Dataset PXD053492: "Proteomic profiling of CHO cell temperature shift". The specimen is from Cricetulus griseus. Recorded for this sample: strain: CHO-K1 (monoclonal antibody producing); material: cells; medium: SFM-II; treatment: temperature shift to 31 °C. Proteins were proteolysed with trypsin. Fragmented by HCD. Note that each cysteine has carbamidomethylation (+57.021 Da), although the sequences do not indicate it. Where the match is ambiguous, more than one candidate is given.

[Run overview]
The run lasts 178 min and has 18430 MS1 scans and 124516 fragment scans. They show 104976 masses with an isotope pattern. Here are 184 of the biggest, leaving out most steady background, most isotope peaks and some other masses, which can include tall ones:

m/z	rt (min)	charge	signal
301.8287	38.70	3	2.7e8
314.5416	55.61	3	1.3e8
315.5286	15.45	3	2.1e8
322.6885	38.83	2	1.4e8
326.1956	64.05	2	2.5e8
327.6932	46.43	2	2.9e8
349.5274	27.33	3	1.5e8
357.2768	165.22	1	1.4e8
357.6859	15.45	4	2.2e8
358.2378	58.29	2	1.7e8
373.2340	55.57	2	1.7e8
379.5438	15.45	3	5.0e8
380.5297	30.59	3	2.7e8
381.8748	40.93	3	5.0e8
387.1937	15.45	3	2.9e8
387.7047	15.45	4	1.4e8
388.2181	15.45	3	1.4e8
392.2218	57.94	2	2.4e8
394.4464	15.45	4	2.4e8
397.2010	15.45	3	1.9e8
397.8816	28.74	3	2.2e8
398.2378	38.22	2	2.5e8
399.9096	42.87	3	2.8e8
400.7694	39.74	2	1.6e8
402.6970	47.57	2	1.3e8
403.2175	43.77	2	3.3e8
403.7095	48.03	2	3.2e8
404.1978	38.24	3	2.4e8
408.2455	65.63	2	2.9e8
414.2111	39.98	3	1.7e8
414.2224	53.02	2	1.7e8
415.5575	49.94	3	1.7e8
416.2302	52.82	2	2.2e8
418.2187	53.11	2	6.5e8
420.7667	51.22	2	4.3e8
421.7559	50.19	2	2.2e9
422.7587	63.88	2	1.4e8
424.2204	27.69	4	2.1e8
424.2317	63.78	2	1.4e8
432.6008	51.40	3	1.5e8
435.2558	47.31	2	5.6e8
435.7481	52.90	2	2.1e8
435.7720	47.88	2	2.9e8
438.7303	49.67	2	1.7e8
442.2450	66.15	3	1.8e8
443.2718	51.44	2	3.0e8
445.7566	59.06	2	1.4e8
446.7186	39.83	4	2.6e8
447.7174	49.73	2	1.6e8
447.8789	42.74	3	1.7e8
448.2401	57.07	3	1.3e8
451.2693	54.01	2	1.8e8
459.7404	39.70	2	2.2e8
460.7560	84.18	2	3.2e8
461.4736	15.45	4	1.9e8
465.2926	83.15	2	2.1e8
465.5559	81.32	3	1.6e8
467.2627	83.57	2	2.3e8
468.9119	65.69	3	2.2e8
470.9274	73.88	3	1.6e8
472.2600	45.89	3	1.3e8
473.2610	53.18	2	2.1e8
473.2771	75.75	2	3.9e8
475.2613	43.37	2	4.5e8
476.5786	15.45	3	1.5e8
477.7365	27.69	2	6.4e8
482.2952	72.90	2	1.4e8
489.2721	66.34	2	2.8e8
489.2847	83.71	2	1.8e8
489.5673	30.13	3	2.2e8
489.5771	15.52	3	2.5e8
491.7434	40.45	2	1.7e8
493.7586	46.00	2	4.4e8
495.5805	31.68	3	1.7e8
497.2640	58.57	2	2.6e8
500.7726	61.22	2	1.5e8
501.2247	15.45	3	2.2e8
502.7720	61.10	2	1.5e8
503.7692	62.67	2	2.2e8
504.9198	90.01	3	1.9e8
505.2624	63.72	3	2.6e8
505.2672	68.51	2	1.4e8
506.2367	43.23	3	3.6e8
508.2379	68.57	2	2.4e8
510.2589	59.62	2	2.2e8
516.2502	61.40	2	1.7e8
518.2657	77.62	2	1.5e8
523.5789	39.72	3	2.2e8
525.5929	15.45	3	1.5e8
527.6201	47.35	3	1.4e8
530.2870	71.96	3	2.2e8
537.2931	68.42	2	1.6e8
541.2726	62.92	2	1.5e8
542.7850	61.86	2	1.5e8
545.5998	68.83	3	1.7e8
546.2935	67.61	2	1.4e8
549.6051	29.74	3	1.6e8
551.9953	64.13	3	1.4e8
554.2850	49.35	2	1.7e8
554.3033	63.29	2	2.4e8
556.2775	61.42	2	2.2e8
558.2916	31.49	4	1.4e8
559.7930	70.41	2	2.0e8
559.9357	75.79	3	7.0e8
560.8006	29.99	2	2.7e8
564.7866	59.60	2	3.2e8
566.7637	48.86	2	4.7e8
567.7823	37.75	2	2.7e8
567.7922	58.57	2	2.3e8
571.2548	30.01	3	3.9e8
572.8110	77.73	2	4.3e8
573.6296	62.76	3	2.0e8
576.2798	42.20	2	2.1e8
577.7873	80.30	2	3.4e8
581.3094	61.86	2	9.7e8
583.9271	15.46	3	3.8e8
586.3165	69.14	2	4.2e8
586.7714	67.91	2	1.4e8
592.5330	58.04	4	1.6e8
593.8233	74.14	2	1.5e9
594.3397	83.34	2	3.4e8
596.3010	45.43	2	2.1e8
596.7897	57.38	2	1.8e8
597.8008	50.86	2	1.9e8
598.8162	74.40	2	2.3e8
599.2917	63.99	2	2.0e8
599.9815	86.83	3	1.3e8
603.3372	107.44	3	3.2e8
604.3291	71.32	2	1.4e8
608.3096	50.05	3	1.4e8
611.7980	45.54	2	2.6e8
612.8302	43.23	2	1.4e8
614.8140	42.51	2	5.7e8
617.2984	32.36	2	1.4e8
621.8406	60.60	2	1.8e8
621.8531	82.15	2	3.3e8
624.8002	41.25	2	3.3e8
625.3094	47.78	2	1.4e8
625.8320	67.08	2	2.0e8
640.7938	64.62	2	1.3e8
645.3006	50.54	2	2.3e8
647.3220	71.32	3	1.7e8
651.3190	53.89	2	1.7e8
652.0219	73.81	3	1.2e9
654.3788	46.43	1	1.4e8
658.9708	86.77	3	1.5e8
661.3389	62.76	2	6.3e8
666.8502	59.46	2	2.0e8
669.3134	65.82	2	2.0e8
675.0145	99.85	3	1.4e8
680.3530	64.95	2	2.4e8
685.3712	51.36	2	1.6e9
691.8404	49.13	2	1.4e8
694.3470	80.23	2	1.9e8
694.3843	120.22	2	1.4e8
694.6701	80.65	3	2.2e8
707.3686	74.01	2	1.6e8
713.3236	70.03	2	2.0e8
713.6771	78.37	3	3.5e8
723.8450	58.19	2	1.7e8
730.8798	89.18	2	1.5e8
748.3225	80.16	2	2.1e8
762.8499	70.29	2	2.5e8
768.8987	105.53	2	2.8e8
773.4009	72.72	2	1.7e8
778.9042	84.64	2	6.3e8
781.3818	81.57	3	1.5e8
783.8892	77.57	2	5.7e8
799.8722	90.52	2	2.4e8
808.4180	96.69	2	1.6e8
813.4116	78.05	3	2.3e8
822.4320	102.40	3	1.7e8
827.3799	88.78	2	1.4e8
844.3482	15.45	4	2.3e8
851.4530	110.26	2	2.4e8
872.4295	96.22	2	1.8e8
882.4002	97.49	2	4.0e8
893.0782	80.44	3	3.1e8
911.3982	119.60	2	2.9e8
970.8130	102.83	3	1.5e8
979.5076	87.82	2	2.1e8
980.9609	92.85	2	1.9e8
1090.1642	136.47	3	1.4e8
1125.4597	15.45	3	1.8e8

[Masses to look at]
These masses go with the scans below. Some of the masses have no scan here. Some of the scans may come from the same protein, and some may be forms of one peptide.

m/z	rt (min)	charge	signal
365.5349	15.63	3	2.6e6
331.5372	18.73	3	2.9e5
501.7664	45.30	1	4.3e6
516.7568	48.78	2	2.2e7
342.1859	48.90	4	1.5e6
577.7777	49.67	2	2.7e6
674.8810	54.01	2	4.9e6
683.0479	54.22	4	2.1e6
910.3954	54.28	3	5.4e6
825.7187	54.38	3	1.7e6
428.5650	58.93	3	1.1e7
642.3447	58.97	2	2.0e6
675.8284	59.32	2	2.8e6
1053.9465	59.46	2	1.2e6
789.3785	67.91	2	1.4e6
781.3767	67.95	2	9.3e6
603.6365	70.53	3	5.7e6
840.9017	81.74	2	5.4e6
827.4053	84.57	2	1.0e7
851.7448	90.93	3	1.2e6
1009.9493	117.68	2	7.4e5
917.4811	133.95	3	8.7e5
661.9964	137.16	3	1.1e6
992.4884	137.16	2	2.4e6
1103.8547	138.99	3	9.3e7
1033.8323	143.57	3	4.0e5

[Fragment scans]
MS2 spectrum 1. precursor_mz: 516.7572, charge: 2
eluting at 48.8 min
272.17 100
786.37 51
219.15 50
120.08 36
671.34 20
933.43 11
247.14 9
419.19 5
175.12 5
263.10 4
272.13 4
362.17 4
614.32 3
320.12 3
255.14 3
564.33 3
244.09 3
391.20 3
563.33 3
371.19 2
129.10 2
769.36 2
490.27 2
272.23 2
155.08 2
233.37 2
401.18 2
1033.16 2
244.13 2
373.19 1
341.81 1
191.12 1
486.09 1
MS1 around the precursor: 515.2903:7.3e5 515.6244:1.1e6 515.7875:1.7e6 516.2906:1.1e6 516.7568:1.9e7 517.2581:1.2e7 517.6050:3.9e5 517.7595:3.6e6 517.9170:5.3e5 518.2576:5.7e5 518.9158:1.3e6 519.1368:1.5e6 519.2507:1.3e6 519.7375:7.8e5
Marked peaks: 120.08 is imm. F | 175.12 is y1 | 219.15 is a2 | 244.09 is int. QD | 247.14 is b2 | 255.14 is y2-17 | 263.10 is int. FD | 272.17 is y2 | 320.12 is int. FDG | 362.17 is b3 | 391.20 is a4 | 401.18 is b4-18 | 419.19 is b4 | 614.32 is y5 | 671.34 is y6 | 786.37 is y7 | 933.43 is y8
ID: VFDGVQDPR (firm)

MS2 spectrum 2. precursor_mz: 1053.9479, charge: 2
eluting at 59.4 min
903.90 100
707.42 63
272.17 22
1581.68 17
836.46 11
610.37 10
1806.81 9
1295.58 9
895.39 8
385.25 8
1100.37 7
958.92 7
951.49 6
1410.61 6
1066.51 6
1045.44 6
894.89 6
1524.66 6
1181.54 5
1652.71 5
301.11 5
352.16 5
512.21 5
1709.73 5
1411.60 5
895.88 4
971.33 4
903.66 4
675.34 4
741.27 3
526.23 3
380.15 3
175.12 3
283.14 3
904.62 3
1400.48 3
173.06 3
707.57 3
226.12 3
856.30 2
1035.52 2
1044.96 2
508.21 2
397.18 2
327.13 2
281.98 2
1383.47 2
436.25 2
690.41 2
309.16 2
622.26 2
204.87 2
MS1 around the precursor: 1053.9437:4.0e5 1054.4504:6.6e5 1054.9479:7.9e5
Marked peaks: 173.06 is b2 | 175.12 is y1 | 226.12 is int. QP | 272.17 is y2 | 283.14 is int. QPG | 301.11 is b3 | 380.15 is b4-18 | 385.25 is y3 | 397.18 is int. PGAGN | 436.25 is int. PPQL | 508.21 is b6-18 | 512.21 is int. PGAGND | 526.23 is b6 | 610.37 is y5 | 707.42 is y6 | 836.46 is y7 | 894.89 is y17-18^2 | 895.39 is y17-17^2 | 903.90 is y17^2 | 951.49 is y8 | 958.92 is y18-18^2 | 1045.44 is precursor-17^2 | 1066.51 is y9 | 1181.54 is y10 | 1295.58 is y11 | 1400.48 is b14 | 1410.61 is y12 | 1524.66 is y13 | 1581.68 is y14 | 1652.71 is y15 | 1709.73 is y16 | 1806.81 is y17
ID: GDQPGAGNDNDDDEPPQLPR (firm)

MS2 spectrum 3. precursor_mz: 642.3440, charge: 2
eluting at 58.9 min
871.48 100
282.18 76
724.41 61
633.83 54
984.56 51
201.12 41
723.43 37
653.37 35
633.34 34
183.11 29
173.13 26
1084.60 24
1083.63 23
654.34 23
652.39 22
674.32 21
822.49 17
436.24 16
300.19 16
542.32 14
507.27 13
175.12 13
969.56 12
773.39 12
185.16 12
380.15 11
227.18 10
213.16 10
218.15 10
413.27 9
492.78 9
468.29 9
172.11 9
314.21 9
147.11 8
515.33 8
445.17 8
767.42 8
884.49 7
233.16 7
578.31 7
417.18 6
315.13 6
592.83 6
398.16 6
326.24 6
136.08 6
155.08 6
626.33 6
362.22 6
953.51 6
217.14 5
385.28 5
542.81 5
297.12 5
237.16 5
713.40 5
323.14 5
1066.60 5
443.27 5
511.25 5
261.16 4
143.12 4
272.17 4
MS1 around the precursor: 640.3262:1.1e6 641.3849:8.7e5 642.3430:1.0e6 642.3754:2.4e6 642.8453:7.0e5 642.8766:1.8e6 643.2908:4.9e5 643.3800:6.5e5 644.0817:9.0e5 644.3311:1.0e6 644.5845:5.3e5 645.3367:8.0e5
Marked peaks: 172.11 is a2 | 175.12 is y1 | 297.12 is b3-18 | 315.13 is b3 | 362.22 is y6^2 | 445.17 is b4-17 | 515.33 is y4 | 578.31 is y10^2 | 633.34 is precursor-18^2 | 633.83 is precursor-17^2 | 652.39 is y5 | 723.43 is y6 | 822.49 is y7 | 969.56 is y8
ID: QADFVAHNILR (firm)

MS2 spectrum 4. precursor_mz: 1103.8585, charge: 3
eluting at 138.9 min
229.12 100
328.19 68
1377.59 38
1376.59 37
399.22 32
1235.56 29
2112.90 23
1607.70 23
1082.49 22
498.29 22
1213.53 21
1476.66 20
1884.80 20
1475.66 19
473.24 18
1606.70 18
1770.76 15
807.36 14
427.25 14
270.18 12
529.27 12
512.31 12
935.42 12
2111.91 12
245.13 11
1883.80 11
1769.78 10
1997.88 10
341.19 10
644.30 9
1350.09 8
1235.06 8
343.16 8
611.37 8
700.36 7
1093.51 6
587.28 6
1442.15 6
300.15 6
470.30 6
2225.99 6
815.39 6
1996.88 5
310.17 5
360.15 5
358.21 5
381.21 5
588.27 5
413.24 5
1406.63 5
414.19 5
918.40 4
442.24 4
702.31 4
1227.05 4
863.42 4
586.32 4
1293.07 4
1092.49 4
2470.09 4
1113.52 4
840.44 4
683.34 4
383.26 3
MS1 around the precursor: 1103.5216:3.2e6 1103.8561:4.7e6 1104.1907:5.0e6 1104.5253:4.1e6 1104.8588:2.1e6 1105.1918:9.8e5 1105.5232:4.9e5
Marked peaks: no assignments
ID: unassigned

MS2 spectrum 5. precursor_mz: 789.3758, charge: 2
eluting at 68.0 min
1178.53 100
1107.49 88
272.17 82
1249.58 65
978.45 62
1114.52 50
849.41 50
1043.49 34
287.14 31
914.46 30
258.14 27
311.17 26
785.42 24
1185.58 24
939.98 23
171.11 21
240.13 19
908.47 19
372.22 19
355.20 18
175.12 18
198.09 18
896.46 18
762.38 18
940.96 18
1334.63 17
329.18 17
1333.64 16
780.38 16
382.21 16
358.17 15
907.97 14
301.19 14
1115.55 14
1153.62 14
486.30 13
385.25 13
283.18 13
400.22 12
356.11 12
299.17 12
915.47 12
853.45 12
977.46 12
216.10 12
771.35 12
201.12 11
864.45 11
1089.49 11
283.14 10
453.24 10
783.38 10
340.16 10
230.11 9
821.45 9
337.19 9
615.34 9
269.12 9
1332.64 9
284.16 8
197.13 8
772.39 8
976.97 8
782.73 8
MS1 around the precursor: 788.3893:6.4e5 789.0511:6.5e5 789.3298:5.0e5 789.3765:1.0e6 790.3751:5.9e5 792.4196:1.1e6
Marked peaks: 171.11 is b2 | 175.12 is y1 | 198.09 is int. GSA-18 | 216.10 is int. GSA | 230.11 is int. SAA | 240.13 is b3-18 | 258.14 is b3 | 272.17 is y2 | 287.14 is int. GSAA | 301.19 is a4 | 311.17 is b4-18 | 329.18 is b4 | 372.22 is a5 | 382.21 is b5-18 | 385.25 is y3 | 400.22 is b5 | 453.24 is b6-18 | 486.30 is y4 | 615.34 is y5 | 762.38 is y6 | 780.38 is precursor-18^2 | 785.42 is y7-64 | 849.41 is y7 | 914.46 is y8-64 | 978.45 is y8 | 1043.49 is y9-64 | 1089.49 is y9-18 | 1107.49 is y9 | 1178.53 is y10 | 1249.58 is y11
ID: LGSAAAEESM[Oxidation]ETLPR (firm)

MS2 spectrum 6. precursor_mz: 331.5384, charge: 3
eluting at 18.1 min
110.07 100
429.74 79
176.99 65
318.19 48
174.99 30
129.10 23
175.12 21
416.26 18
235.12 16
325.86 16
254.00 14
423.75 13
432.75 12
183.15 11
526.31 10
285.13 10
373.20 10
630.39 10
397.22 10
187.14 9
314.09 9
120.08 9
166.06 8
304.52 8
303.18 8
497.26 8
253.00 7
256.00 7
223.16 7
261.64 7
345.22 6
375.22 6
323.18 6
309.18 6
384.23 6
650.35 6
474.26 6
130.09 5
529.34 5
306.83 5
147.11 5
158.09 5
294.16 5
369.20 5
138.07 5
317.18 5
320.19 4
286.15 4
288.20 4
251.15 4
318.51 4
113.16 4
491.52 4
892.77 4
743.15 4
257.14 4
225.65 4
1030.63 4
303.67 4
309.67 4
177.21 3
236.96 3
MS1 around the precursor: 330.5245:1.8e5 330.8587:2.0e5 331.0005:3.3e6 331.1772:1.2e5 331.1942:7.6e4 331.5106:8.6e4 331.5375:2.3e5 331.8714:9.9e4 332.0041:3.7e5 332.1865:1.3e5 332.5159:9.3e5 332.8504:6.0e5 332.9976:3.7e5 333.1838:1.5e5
Marked peaks: 110.07 is imm. H | 158.09 is y1-17 | 175.12 is y1 | 286.15 is y2-17 | 303.18 is y2 | 325.86 is precursor-17^3 | 375.22 is y6-18^2 | 384.23 is y6^2 | 416.26 is y3 | 423.75 is y7-18^2 | 432.75 is y7^2 | 529.34 is y4 | 630.39 is y5
ID: KPHTLLQR (firm)

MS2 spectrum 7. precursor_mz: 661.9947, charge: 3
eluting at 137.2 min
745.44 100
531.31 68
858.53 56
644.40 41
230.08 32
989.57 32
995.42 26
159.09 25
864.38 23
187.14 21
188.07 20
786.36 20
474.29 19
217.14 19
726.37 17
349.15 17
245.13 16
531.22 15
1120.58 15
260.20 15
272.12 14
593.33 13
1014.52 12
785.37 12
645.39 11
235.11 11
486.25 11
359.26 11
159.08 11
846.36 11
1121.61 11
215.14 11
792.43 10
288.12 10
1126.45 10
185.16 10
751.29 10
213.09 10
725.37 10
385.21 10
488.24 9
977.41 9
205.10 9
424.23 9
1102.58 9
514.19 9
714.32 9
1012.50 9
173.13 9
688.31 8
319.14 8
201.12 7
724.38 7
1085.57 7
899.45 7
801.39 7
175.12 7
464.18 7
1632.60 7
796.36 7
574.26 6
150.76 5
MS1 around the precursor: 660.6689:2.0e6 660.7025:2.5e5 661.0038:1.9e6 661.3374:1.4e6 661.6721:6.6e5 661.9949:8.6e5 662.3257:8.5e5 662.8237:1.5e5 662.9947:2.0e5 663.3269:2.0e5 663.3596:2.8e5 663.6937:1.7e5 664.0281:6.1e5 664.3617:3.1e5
Marked peaks: 159.08 is int. SA | 187.14 is int. LT-28 | 215.14 is int. LT | 217.14 is int. LM-28 | 230.08 is b3 | 235.11 is int. FS | 245.13 is int. LM | 260.20 is y2 | 272.12 is int. GDV | 288.12 is int. SAE | 359.26 is y3 | 385.21 is int. IGDV | 464.18 is b5 | 474.29 is y4 | 531.31 is y5 | 644.40 is y6 | 745.44 is y7 | 751.29 is b8 | 846.36 is b9-18 | 858.53 is y8 | 864.38 is b9 | 977.41 is b10-18 | 989.57 is y9 | 995.42 is b10 | 1126.45 is b11
ID: GGDFSSAELMMLTIGDVIK (firm)

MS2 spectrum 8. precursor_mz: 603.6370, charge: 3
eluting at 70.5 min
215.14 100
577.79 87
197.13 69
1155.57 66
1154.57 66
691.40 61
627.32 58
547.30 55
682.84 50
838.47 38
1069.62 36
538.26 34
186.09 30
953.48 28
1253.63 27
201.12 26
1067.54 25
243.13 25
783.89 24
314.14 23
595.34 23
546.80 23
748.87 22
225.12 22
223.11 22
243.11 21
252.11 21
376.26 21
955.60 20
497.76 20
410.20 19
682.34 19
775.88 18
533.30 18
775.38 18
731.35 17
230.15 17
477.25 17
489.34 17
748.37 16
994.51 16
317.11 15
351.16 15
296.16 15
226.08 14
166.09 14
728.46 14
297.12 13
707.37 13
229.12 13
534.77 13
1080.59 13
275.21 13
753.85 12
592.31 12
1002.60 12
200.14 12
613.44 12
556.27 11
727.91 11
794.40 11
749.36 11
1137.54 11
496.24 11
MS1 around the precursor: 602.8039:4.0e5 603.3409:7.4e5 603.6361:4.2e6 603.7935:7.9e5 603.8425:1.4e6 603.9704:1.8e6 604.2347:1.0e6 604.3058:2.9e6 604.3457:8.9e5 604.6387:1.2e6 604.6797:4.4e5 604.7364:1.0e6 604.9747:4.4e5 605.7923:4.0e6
Marked peaks: 186.09 is int. AN | 201.12 is int. DI-28 | 215.14 is a2 | 225.12 is b2-18 | 229.12 is int. DI | 230.15 is int. TK | 243.11 is int. NQ | 243.13 is b2 | 275.21 is y2 | 296.16 is b3-18 | 314.14 is int. ANQ | 317.11 is int. SND | 376.26 is y3 | 410.20 is b4-18 | 477.25 is y8^2 | 489.34 is y4 | 538.26 is b5-18 | 556.27 is b5 | 577.79 is y10^2 | 627.32 is y11^2 | 682.34 is y12-18^2 | 682.84 is y12-17^2 | 691.40 is y6 | 748.37 is y13^2 | 748.87 is y13^2 M+1 | 775.38 is y14-17^2 | 775.88 is y14-17^2 M+1 | 783.89 is y14^2 | 838.47 is y7 | 953.48 is y8 | 1067.54 is y9 | 1137.54 is y10-17 | 1154.57 is y10 | 1155.57 is y10 M+1 | 1253.63 is y11
ID: ELANQVSNDFSDITKK (firm)

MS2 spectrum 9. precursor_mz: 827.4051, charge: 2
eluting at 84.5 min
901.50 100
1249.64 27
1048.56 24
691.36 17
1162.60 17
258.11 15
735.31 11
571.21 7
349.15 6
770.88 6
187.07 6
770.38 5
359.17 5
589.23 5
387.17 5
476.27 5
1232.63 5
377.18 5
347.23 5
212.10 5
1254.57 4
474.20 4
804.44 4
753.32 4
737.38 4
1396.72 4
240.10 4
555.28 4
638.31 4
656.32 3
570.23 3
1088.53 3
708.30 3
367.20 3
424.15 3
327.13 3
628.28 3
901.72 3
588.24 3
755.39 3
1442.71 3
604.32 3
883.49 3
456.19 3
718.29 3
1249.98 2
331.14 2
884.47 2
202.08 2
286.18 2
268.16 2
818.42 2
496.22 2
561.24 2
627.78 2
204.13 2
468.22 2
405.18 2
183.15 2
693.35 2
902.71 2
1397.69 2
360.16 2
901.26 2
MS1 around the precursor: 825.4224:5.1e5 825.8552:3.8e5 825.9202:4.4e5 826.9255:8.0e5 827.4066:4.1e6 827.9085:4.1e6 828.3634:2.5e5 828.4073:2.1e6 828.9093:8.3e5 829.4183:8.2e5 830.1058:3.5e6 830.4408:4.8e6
Marked peaks: 187.07 is b2 | 202.08 is int. SN | 240.10 is b3-18 | 258.11 is b3 | 331.14 is int. FSN-18 | 347.23 is y3 | 349.15 is int. FSN | 359.17 is int. NFP | 377.18 is a4 | 387.17 is b4-18 | 405.18 is b4 | 474.20 is b5-18 | 476.27 is y4 | 496.22 is int. FSNF | 555.28 is int. PISQE | 588.24 is b6-18 | 589.23 is b6-17 | 604.32 is y5 | 656.32 is int. PISQET | 691.36 is y6 | 735.31 is b7-18 | 753.32 is b7 | 804.44 is y7 | 818.42 is precursor-18^2 | 883.49 is y8-18 | 884.47 is y8-17 | 901.50 is y8 | 1048.56 is y9 | 1162.60 is y10 | 1232.63 is y11-17 | 1249.64 is y11 | 1396.72 is y12
ID: EGAFSNFPISQETVK (firm)

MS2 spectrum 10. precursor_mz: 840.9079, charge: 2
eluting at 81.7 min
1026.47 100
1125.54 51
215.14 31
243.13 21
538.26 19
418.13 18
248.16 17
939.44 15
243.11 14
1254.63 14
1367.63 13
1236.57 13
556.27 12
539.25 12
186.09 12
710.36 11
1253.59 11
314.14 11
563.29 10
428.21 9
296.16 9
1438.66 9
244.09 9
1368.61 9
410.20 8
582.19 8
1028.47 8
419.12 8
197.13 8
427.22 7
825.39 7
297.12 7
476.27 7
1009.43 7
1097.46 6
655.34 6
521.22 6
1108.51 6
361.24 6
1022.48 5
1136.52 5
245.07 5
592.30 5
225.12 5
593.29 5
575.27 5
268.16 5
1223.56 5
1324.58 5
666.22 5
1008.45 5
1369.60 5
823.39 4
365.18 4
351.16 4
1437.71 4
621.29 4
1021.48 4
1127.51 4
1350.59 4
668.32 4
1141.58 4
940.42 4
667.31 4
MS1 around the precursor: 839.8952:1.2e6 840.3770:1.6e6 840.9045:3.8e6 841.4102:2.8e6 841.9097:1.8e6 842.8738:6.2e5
Compared with scan 8, the neutral mass is about 128.09 Da lighter. The peaks in common include that scan's b2 and b5. Shifted by that mass: that scan's y8 to 825.39 (y7 here), y9 to 939.44 (y8 here), y10 to 1026.47 (y9 here), y11 to 1125.54 (y10 here).
Marked peaks: 186.09 is int. AN | 215.14 is a2 | 225.12 is b2-18 | 243.11 is int. NQ | 243.13 is b2 | 248.16 is y2 | 296.16 is b3-18 | 361.24 is y3 | 410.20 is b4-18 | 427.22 is int. LANQ | 428.21 is b4 | 476.27 is y4 | 538.26 is b5-18 | 539.25 is b5-17 | 556.27 is b5 | 563.29 is y5 | 655.34 is b6 | 710.36 is y6 | 825.39 is y7 | 939.44 is y8 | 1008.45 is y9-18 | 1009.43 is y9-17 | 1026.47 is y9 | 1108.51 is y10-17 | 1125.54 is y10 | 1236.57 is y11-17 | 1253.59 is y11 | 1350.59 is y12-17 | 1367.63 is y12 | 1438.66 is y13
ID: ELANQVSNDFSDITK (firm)

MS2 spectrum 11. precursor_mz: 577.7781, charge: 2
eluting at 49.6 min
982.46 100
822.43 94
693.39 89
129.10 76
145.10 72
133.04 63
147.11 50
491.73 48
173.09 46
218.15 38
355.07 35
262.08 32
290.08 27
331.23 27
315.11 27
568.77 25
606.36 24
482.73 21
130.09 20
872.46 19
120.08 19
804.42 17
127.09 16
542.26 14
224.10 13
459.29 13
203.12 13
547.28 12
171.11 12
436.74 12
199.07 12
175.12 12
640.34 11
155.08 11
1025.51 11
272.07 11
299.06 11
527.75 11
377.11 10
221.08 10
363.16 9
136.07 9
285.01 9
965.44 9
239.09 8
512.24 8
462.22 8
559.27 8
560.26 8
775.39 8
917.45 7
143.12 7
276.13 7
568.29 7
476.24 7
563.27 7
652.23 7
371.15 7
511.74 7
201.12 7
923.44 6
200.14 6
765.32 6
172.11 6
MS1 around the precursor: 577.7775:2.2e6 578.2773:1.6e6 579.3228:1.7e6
Marked peaks: 120.08 is imm. F | 129.10 is y1-18 | 130.09 is y1-17 | 133.04 is imm. C(cam) | 145.10 is a2 | 147.11 is y1 | 155.08 is b2-18 | 173.09 is b2 | 200.14 is y2-18 | 201.12 is y2-17 | 218.15 is y2 | 262.08 is int. TC | 272.07 is int. CE-18 | 276.13 is int. FQ | 290.08 is int. CE | 315.11 is b3-18 | 331.23 is y3 | 363.16 is int. SFQ | 377.11 is int. CES | 459.29 is y4 | 482.73 is y8-18^2 | 491.73 is y8^2 | 542.26 is y9^2 | 568.77 is precursor-18^2 | 606.36 is y5 | 693.39 is y6 | 804.42 is y7-18 | 822.43 is y7 | 965.44 is y8-17 | 982.46 is y8
ID: ATCESFQLAK (firm)

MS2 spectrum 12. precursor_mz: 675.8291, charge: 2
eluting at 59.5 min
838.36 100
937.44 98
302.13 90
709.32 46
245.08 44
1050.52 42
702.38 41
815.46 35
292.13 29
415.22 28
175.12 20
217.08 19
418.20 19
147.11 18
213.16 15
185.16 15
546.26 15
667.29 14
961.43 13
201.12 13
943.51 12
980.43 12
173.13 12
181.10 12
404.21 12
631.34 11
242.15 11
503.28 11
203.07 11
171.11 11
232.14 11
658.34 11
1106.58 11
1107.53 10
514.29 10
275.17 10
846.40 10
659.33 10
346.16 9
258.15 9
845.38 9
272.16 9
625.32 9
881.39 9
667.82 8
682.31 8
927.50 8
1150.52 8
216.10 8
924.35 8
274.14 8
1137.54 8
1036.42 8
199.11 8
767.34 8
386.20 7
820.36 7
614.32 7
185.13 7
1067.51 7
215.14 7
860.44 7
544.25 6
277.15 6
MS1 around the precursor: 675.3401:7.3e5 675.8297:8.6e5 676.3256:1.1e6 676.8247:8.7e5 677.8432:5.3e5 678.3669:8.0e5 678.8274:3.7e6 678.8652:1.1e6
Marked peaks: 147.11 is y1 | 217.08 is a2 | 245.08 is b2 | 258.15 is y2-17 | 275.17 is y2 | 386.20 is y3-18 | 404.21 is y3 | 503.28 is y4 | 614.32 is y5-17 | 631.34 is y5 | 702.38 is y6 | 815.46 is y7 | 943.51 is y8 | 1106.58 is y9
ID: DEYQLAQVEQK (firm)

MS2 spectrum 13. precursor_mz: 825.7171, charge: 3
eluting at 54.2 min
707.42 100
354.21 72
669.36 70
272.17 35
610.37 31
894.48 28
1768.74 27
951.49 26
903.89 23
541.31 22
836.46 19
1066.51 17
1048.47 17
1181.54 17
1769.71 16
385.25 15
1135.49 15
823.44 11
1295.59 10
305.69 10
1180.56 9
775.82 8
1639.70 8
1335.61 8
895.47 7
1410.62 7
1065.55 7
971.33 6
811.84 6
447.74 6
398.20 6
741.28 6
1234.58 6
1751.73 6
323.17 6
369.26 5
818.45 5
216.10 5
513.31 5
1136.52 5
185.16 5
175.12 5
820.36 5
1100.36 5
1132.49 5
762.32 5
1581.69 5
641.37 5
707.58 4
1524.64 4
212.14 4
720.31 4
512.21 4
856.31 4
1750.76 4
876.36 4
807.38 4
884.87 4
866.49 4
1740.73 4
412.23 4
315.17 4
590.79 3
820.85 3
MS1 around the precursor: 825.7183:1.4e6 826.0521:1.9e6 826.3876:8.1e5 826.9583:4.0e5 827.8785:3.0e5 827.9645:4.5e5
Relative to scan 2, this peptide measures about 368.25 Da heavier. Shared peaks include scan 2's y6, y7, y9, y10, y11, y12, y14 and y17^2. Moved by the same mass: scan 2's b2 to 541.31 (b5 here), b3 to 669.36 (b6 here), b6 to 894.48 (b9 here), b14 to 1768.74 (b17 here).
Marked peaks: 175.12 is y1 | 185.16 is a2 | 272.17 is y2 | 305.69 is y5^2 | 323.17 is int. PPQ | 354.21 is y6^2 | 369.26 is b3 | 385.25 is y3 | 412.23 is b8^2 | 447.74 is b9^2 | 512.21 is int. PGAGND | 513.31 is y4 | 541.31 is b5 | 590.79 is b12^2 | 610.37 is y5 | 641.37 is a6 | 669.36 is b6 | 707.42 is y6 | 811.84 is b16-17^2 | 818.45 is y7-18 | 820.36 is b16^2 | 823.44 is b8 | 836.46 is y7 | 876.36 is b17-17^2 | 884.87 is b17^2 | 894.48 is b9 | 903.89 is y17^2 | 951.49 is b10 | 1065.55 is b11 | 1066.51 is y9 | 1180.56 is b12 | 1181.54 is y10 | 1295.59 is y11 | 1410.62 is y12 | 1524.64 is b15 | 1581.69 is y14 | 1639.70 is b16 | 1740.73 is a17 | 1751.73 is b17-17 | 1768.74 is b17
ID: IVRGDQPGAGNDNDDDEPPQLPR (firm)

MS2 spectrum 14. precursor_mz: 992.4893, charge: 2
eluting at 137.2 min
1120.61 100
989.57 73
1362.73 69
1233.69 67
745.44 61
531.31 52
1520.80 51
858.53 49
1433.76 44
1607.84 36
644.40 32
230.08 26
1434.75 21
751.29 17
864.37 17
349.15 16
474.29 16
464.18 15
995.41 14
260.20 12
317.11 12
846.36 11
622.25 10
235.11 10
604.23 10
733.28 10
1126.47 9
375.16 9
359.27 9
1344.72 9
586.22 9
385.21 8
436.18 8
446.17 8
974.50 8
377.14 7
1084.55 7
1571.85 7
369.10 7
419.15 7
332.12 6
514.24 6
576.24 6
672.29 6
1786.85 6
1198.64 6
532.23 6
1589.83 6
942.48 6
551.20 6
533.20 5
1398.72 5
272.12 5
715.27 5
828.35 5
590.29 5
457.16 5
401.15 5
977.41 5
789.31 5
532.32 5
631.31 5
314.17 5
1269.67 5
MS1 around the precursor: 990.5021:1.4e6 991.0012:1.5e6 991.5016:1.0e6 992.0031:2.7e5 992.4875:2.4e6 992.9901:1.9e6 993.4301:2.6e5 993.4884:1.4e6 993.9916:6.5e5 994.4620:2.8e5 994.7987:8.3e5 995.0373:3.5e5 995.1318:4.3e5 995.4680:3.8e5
The same neutral mass as scan 7, at another charge and at about the same time. Recurring here: that scan's y2, y3, y4, y5, y6, y7, y8 and y9.
Marked peaks: 230.08 is b3 | 235.11 is int. FS | 260.20 is y2 | 272.12 is int. GDV | 349.15 is a4 | 359.27 is y3 | 377.14 is b4 | 385.21 is int. IGDV | 436.18 is a5 | 446.17 is b5-18 | 464.18 is b5 | 474.29 is y4 | 531.31 is y5 | 533.20 is b6-18 | 551.20 is b6 | 604.23 is b7-18 | 622.25 is b7 | 644.40 is y6 | 733.28 is b8-18 | 745.44 is y7 | 751.29 is b8 | 846.36 is b9-18 | 858.53 is y8 | 864.37 is b9 | 977.41 is b10-18 | 989.57 is y9 | 995.41 is b10 | 1120.61 is y10 | 1126.47 is b11 | 1233.69 is y11 | 1344.72 is y12-18 | 1362.73 is y12 | 1433.76 is y13 | 1520.80 is y14 | 1589.83 is y15-18 | 1607.84 is y15
ID: GGDFSSAELMMLTIGDVIK (firm)

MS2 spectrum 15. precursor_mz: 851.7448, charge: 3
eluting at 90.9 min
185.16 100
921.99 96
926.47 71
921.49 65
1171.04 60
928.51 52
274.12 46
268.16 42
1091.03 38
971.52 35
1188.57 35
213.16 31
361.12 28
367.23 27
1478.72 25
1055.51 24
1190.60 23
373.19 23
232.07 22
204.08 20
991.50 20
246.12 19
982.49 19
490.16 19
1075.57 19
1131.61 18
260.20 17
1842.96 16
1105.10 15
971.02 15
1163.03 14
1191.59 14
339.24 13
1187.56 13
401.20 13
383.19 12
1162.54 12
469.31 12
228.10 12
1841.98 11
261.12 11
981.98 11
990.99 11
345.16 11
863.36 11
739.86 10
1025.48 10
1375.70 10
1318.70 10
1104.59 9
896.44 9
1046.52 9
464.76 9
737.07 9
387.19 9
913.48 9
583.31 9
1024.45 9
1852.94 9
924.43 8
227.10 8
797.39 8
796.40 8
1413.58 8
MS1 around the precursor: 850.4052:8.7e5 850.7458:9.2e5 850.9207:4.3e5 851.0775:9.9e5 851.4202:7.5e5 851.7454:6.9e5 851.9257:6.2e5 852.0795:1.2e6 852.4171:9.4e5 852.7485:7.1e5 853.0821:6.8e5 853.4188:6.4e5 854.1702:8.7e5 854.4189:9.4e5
Marked peaks: 185.16 is a2 | 204.08 is int. CA-28 | 213.16 is b2 | 227.10 is int. EP | 232.07 is int. CA | 260.20 is y2 | 261.12 is int. PY | 345.16 is int. ICA | 361.12 is int. CAE | 373.19 is b3 | 464.76 is y8^2 | 469.31 is y4-18 | 490.16 is int. CAEE | 739.86 is y12^2 | 796.40 is y13^2 | 926.47 is y15^2 | 928.51 is y8 | 981.98 is y16-18^2 | 982.49 is y16-17^2 | 990.99 is y16^2 | 991.50 is y16^2 M+1 | 1046.52 is y17-18^2 | 1055.51 is y17^2 | 1075.57 is y9 | 1091.03 is y18^2 | 1162.54 is y19-17^2 | 1171.04 is y19^2 | 1190.60 is y10 | 1318.70 is y11 | 1478.72 is y12
ID: VICAEEPYICKDFPETNNILK (firm)

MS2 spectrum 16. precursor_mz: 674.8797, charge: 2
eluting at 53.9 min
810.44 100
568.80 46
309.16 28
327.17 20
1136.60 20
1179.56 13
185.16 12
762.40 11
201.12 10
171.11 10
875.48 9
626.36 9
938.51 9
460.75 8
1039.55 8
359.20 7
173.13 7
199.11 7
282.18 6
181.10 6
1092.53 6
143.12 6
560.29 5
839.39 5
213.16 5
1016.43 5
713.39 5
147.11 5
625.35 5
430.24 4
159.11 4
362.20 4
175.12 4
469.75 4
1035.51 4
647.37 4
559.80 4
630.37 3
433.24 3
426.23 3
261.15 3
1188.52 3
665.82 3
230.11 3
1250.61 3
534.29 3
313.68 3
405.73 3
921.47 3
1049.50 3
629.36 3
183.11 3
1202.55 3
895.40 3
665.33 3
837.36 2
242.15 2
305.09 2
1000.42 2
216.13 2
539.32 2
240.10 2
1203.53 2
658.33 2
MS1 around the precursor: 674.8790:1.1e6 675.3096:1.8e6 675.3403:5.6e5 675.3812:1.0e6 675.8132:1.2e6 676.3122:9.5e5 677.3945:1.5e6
Marked peaks: 143.12 is int. VA-28 | 171.11 is int. VA | 175.12 is y1 | 181.10 is int. PT-18 | 185.16 is a2 | 199.11 is int. PT | 213.16 is b2 | 230.11 is int. TQ | 309.16 is int. PTQ-18 | 313.68 is y6^2 | 327.17 is int. PTQ | 359.20 is y3 | 405.73 is y8^2 | 430.24 is y4 | 460.75 is y9-18^2 | 469.75 is y9^2 | 539.32 is b5 | 559.80 is y11-18^2 | 560.29 is y11-17^2 | 568.80 is y11^2 | 625.35 is y12^2 | 626.36 is y6 | 713.39 is y7 | 810.44 is y8 | 921.47 is y9-17 | 938.51 is y9 | 1039.55 is y10 | 1136.60 is y11
ID: VLPTQPSPVAPSR (firm)

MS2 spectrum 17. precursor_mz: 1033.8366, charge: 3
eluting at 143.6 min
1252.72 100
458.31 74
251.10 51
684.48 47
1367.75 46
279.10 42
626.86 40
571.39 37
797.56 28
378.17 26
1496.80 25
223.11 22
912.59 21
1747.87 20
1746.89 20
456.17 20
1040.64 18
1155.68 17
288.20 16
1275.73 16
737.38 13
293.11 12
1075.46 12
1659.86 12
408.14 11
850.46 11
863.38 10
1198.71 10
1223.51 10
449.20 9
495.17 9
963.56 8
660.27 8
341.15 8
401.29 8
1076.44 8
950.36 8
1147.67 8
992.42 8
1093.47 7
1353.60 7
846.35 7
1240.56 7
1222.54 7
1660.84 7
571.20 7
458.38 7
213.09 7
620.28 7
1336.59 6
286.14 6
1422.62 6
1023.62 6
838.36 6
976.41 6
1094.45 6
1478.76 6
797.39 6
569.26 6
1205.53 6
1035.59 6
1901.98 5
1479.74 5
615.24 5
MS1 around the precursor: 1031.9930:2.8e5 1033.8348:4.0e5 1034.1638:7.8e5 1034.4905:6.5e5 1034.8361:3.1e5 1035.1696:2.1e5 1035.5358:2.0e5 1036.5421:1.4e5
Marked peaks: 213.09 is int. DP | 251.10 is a2 | 279.10 is b2 | 288.20 is y2 | 293.11 is int. YE | 341.15 is int. PDQ | 378.17 is b3 | 401.29 is y3 | 408.14 is int. YED | 449.20 is b4 | 456.17 is int. DPDQ | 458.31 is y4 | 571.39 is y5 | 620.28 is b6 | 626.86 is y11^2 | 660.27 is b7-17 | 684.48 is y6 | 797.56 is y7 | 846.35 is b8-17 | 863.38 is b8 | 912.59 is y8 | 992.42 is b9 | 1023.62 is y9-17 | 1040.64 is y9 | 1075.46 is b10-18 | 1076.44 is b10-17 | 1093.47 is b10 | 1155.68 is y10 | 1222.54 is b11-18 | 1223.51 is b11-17 | 1252.72 is y11 | 1336.59 is b12-17 | 1353.60 is b12 | 1367.75 is y12 | 1422.62 is b13-18 | 1478.76 is y13-18 | 1496.80 is y13 | 1659.86 is y14 | 1746.89 is y15
ID: DYVANGGWETFLSYEDPDQDILIGLLR (firm)
Looks chimeric with: NKDQEVNFQEYVAFLGALALIYNEALK [z=3] - 737.38 is y6 | 850.46 is y7 | 1147.67 is y10 | 1275.73 is y12

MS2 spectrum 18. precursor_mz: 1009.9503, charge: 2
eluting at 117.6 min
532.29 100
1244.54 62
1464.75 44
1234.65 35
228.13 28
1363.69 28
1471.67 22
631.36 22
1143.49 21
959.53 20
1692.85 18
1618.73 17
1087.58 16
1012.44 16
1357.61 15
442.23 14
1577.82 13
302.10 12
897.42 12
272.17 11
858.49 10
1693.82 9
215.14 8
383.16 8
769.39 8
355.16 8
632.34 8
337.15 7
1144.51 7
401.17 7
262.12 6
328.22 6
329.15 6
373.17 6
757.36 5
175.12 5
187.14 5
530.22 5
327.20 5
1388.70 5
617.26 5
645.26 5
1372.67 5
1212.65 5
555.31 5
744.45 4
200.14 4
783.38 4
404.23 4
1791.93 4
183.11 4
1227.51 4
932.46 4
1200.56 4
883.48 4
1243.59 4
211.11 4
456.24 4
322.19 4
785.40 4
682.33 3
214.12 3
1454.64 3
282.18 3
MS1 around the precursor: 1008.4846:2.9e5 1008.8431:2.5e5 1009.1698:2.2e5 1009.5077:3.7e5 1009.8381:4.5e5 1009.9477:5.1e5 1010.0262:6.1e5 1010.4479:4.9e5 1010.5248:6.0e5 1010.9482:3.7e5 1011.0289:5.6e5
Marked peaks: 175.12 is y1 | 302.10 is b3 | 322.19 is y2 | 383.16 is b4-18 | 401.17 is b4 | 530.22 is b5-18 | 645.26 is b6-17 | 682.33 is y5 | 757.36 is b7-18 | 783.38 is y6 | 897.42 is y7 | 1012.44 is y8 | 1143.49 is y9 | 1227.51 is y10-17 | 1244.54 is y10 | 1357.61 is y11 | 1454.64 is y12-17 | 1471.67 is y12 | 1618.73 is y13
ID: EDGVFNITMDNTCSLFR (firm)

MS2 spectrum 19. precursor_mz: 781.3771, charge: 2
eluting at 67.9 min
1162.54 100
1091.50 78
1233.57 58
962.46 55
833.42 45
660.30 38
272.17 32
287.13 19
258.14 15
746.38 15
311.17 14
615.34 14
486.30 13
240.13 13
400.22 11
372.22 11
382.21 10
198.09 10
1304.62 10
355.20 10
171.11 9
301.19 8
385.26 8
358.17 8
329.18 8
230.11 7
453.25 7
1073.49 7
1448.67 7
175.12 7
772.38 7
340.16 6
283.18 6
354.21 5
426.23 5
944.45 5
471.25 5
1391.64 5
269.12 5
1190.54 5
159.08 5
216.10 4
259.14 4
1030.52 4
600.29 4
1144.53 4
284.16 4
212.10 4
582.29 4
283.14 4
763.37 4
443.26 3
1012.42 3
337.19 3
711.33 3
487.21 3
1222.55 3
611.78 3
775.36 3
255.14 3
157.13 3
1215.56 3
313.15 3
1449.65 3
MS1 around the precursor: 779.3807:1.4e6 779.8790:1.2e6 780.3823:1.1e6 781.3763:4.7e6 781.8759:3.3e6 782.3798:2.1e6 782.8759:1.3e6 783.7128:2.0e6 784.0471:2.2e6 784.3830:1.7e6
Against scan 5, the neutral mass is about 16.00 Da lighter. Recurring here: scan 5's b3, b4, b5, y1, y2, y3, y4 and y5. Shifted by that mass: that scan's y6 to 746.38, y7 to 833.42, y8 to 962.46, y9 to 1091.50, y10 to 1162.54.
Marked peaks: 159.08 is int. SA | 171.11 is b2 | 175.12 is y1 | 198.09 is int. GSA-18 | 212.10 is int. SAA-18 | 216.10 is int. GSA | 230.11 is int. SAA | 240.13 is b3-18 | 255.14 is y2-17 | 258.14 is b3 | 272.17 is y2 | 287.13 is int. GSAA | 301.19 is a4 | 311.17 is b4-18 | 329.18 is b4 | 372.22 is a5 | 382.21 is b5-18 | 385.26 is y3 | 400.22 is b5 | 443.26 is a6 | 453.25 is b6-18 | 471.25 is b6 | 486.30 is y4 | 582.29 is b7-18 | 600.29 is b7 | 615.34 is y5 | 711.33 is b8-18 | 746.38 is y6 | 772.38 is precursor-18^2 | 833.42 is y7 | 944.45 is y8-18 | 962.46 is y8 | 1073.49 is y9-18 | 1091.50 is y9 | 1144.53 is y10-18 | 1162.54 is y10 | 1215.56 is y11-18 | 1233.57 is y11 | 1304.62 is y12 | 1391.64 is y13 | 1448.67 is y14
ID: LGSAAAEESMETLPR (firm)

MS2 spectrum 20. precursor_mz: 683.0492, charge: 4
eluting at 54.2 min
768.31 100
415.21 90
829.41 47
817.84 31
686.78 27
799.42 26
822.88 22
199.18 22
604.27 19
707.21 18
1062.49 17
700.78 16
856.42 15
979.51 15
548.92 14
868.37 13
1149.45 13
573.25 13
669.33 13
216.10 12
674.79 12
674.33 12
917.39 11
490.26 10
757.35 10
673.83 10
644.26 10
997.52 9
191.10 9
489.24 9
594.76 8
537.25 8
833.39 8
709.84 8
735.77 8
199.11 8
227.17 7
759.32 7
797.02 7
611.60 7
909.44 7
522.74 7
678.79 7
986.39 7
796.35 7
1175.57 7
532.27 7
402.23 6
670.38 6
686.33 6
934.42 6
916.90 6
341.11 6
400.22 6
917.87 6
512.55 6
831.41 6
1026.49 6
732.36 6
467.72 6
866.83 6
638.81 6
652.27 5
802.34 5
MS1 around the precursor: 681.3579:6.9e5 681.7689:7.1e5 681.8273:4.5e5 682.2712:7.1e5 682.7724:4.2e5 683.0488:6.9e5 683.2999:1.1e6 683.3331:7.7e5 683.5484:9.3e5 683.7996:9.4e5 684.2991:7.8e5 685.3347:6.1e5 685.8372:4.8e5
Marked peaks: 199.11 is int. PT | 199.18 is a2 | 227.17 is b2 | 400.22 is b7^2 | 415.21 is y7^2 | 489.24 is y4 | 490.26 is b9-18^2 | 537.25 is y9^2 | 594.76 is y10^2 | 604.27 is y5 | 644.26 is y16^3 | 652.27 is y11^2 | 670.38 is b6 | 678.79 is precursor-17^4 | 686.78 is y12-98^2 | 732.36 is y6 | 735.77 is y12^2 | 768.31 is y13-98^2 | 799.42 is b7 | 817.84 is y14-98^2 | 829.41 is y7 | 866.83 is y14^2 | 868.37 is y15-98^2 | 916.90 is y16-98^2 | 979.51 is b9-18 | 997.52 is b9
ID: LLKEGEEPTVYS[Phospho]DDEDPKDENAR (firm)

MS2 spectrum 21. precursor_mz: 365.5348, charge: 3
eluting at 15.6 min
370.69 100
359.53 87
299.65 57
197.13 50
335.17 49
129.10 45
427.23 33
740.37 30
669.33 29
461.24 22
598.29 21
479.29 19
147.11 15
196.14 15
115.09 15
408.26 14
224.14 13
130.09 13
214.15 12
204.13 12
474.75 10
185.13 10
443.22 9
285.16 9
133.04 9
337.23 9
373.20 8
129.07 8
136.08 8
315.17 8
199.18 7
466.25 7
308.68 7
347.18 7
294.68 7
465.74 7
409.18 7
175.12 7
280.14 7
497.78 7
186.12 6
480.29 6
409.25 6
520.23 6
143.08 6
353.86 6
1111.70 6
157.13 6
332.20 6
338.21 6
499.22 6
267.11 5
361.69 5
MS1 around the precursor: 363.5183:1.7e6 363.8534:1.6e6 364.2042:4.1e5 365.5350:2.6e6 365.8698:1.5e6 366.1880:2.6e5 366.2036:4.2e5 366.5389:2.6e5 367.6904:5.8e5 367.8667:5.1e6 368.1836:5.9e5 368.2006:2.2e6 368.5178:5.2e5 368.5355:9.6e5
Marked peaks: 115.09 is int. AA-28 | 129.10 is y1-18 | 130.09 is y1-17 | 143.08 is int. AA | 147.11 is y1 | 157.13 is int. IA-28 | 185.13 is int. IA | 186.12 is y2-18 | 204.13 is y2 | 214.15 is a2 | 224.14 is b2-18 | 267.11 is int. HE | 280.14 is int. AAH | 285.16 is y8^3 | 299.65 is y5^2 | 308.68 is b6-18^2 | 315.17 is y3-17 | 335.17 is y6^2 | 337.23 is b3-18 | 338.21 is b3-17 | 359.53 is precursor-18^3 | 370.69 is y7^2 | 373.20 is b7-18^2 | 408.26 is b4-18 | 409.18 is int. AAHE | 427.23 is y8^2 | 443.22 is y4-18 | 461.24 is y4 | 465.74 is b9-18^2 | 466.25 is b9-18^2 M+1 | 474.75 is b9^2 | 479.29 is b5-18 | 598.29 is y5 | 669.33 is y6 | 740.37 is y7
ID: QLIAAHEQGK (firm)

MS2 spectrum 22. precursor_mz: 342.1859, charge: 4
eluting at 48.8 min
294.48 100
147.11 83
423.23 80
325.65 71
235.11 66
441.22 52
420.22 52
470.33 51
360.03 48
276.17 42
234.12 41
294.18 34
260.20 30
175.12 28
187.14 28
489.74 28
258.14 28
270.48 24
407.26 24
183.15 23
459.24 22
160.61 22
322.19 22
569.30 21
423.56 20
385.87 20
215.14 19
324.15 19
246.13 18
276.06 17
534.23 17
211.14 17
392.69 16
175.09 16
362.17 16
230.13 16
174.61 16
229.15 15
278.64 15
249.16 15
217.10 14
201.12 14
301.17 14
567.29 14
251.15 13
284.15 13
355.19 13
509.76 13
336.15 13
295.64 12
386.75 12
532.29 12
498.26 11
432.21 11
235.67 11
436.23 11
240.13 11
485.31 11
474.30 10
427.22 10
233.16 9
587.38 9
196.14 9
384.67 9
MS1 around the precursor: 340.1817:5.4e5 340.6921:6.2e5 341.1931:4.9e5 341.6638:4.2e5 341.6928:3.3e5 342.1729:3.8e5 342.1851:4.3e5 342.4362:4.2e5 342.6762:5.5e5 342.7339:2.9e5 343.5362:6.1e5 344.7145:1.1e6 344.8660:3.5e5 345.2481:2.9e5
Marked peaks: 147.11 is y1 | 174.61 is b3^2 | 183.15 is a2 | 211.14 is b2 | 258.14 is y2-17 | 294.48 is b7^3 | 385.87 is y9^3 | 423.56 is y10^3 | 432.21 is b7-18^2 | 436.23 is y7^2 | 441.22 is b7^2 | 485.31 is y4 | 489.74 is b8^2 | 509.76 is y8^2 | 534.23 is int. FDRD | 569.30 is y9-18^2
ID: PLHFDRDPLQK (firm)

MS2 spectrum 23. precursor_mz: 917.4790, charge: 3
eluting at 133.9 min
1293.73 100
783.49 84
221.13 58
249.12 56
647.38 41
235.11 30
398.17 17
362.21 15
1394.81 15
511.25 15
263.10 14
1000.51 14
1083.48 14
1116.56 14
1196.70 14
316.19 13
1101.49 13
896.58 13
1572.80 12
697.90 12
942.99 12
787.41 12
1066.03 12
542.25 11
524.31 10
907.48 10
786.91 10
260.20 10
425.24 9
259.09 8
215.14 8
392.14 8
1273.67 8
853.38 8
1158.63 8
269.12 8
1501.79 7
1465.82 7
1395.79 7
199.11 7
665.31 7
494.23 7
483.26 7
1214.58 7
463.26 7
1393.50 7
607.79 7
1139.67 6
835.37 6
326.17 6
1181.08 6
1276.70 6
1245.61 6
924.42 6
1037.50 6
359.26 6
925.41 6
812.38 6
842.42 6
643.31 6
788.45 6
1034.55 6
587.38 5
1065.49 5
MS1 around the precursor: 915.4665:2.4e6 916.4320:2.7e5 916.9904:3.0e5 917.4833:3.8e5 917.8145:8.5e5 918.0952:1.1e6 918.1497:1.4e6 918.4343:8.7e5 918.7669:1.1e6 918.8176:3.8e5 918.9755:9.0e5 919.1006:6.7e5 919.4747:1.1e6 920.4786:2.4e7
Marked peaks: 199.11 is int. TP | 215.14 is int. IT | 221.13 is a2 | 249.12 is b2 | 260.20 is y2 | 269.12 is int. PGN | 326.17 is int. PVE | 359.26 is y3 | 362.21 is b3 | 398.17 is int. PGNE | 425.24 is int. PVEV | 463.26 is b4 | 511.25 is int. PGNEI | 524.31 is int. PVEVV | 587.38 is y5 | 647.38 is y12^2 | 665.31 is b6 | 697.90 is y13^2 | 783.49 is y7 | 812.38 is b7 | 896.58 is y8 | 925.41 is b8-18 | 1034.55 is y20-18^2 | 1083.48 is b10-18 | 1101.49 is b10 | 1139.67 is y10 | 1196.70 is y11 | 1214.58 is b11 | 1276.70 is y12-17 | 1293.73 is y12 | 1394.81 is y13 | 1465.82 is y14
ID: TFITSDFMTGIAATPGNEIPVEVVLK (firm)
Looks chimeric with: DFEETMDALQADIDQLEAEKAELK [z=3] - 263.10 is b2 | 392.14 is b3 | 788.45 is y7 | 1158.63 is y10 | 1273.67 is y11 | 1572.80 is y14

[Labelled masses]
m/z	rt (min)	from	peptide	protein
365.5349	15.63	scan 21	QLIAAHEQGK	Elp3
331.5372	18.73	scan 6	KPHTLLQR	Gmps
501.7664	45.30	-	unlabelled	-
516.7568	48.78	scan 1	VFDGVQDPR	Pgrmc1
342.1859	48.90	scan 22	PLHFDRDPLQK	Gmps
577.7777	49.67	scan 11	ATCESFQLAK	Elp3
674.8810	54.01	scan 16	VLPTQPSPVAPSR	ER membrane protein complex subunit 1 (A0A9J7FF31)
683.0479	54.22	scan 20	LLKEGEEPTVYS[Phospho]DDEDPKDENAR	Pgrmc1
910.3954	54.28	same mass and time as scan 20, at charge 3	LLKEGEEPTVYS[Phospho]DDEDPKDENAR	Pgrmc1
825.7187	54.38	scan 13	IVRGDQPGAGNDNDDDEPPQLPR	Pgrmc1
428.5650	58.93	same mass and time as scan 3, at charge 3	QADFVAHNILR	Gmps
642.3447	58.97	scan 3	QADFVAHNILR	Gmps
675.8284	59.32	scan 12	DEYQLAQVEQK	Nucleolar RNA helicase 2 (A0A8C2MB35)
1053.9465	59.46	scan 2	GDQPGAGNDNDDDEPPQLPR	Pgrmc1
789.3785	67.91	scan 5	LGSAAAEESM[Oxidation]ETLPR	Nucleolar RNA helicase 2 (A0A8C2MB35)
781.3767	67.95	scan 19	LGSAAAEESMETLPR	Nucleolar RNA helicase 2 (A0A8C2MB35)
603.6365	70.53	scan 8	ELANQVSNDFSDITKK	Nucleolar RNA helicase 2 (A0A8C2MB35)
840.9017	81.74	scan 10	ELANQVSNDFSDITK	Nucleolar RNA helicase 2 (A0A8C2MB35)
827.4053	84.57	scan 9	EGAFSNFPISQETVK	Nucleolar RNA helicase 2 (A0A8C2MB35)
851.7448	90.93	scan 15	VICAEEPYICKDFPETNNILK	Gmps
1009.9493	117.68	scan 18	EDGVFNITMDNTCSLFR	Gmps
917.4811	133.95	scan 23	TFITSDFMTGIAATPGNEIPVEVVLK	Gmps
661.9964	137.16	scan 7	GGDFSSAELMMLTIGDVIK	Elp3
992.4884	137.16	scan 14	GGDFSSAELMMLTIGDVIK	Elp3
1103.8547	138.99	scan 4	unlabelled	-
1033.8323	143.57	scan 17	DYVANGGWETFLSYEDPDQDILIGLLR	Elp3

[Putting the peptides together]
- Scans 1, 2, 13 and 20: 4 peptides of Membrane-associated progesterone receptor component 1 (Pgrmc1, A0A3L7H5N7). These scans cover residues 45-67, 80-88 and 170-192 of its 195 residues.
- Scans 3, 6, 15, 18, 22 and 23: 6 peptides of GMP synthase [glutamine-hydrolyzing] (Gmps, A0A9J7F5B8). These scans cover residues 165-181, 487-507, 518-525, 630-640, 657-667 and 679-704 of its 733 residues.
- Scans 5, 8, 9, 10, 12 and 19: 5 peptides of Nucleolar RNA helicase 2 (LOC100774208, A0A8C2MB35). These scans cover residues 11-25, 180-194, 266-281 and 540-550 of its 772 residues.
- Scans 7, 11, 14, 17 and 21: 4 peptides of Elongator complex protein 3 (Elp3, G3I6L2). These scans cover residues 15-43, 275-284 and 435-461 of its 556 residues.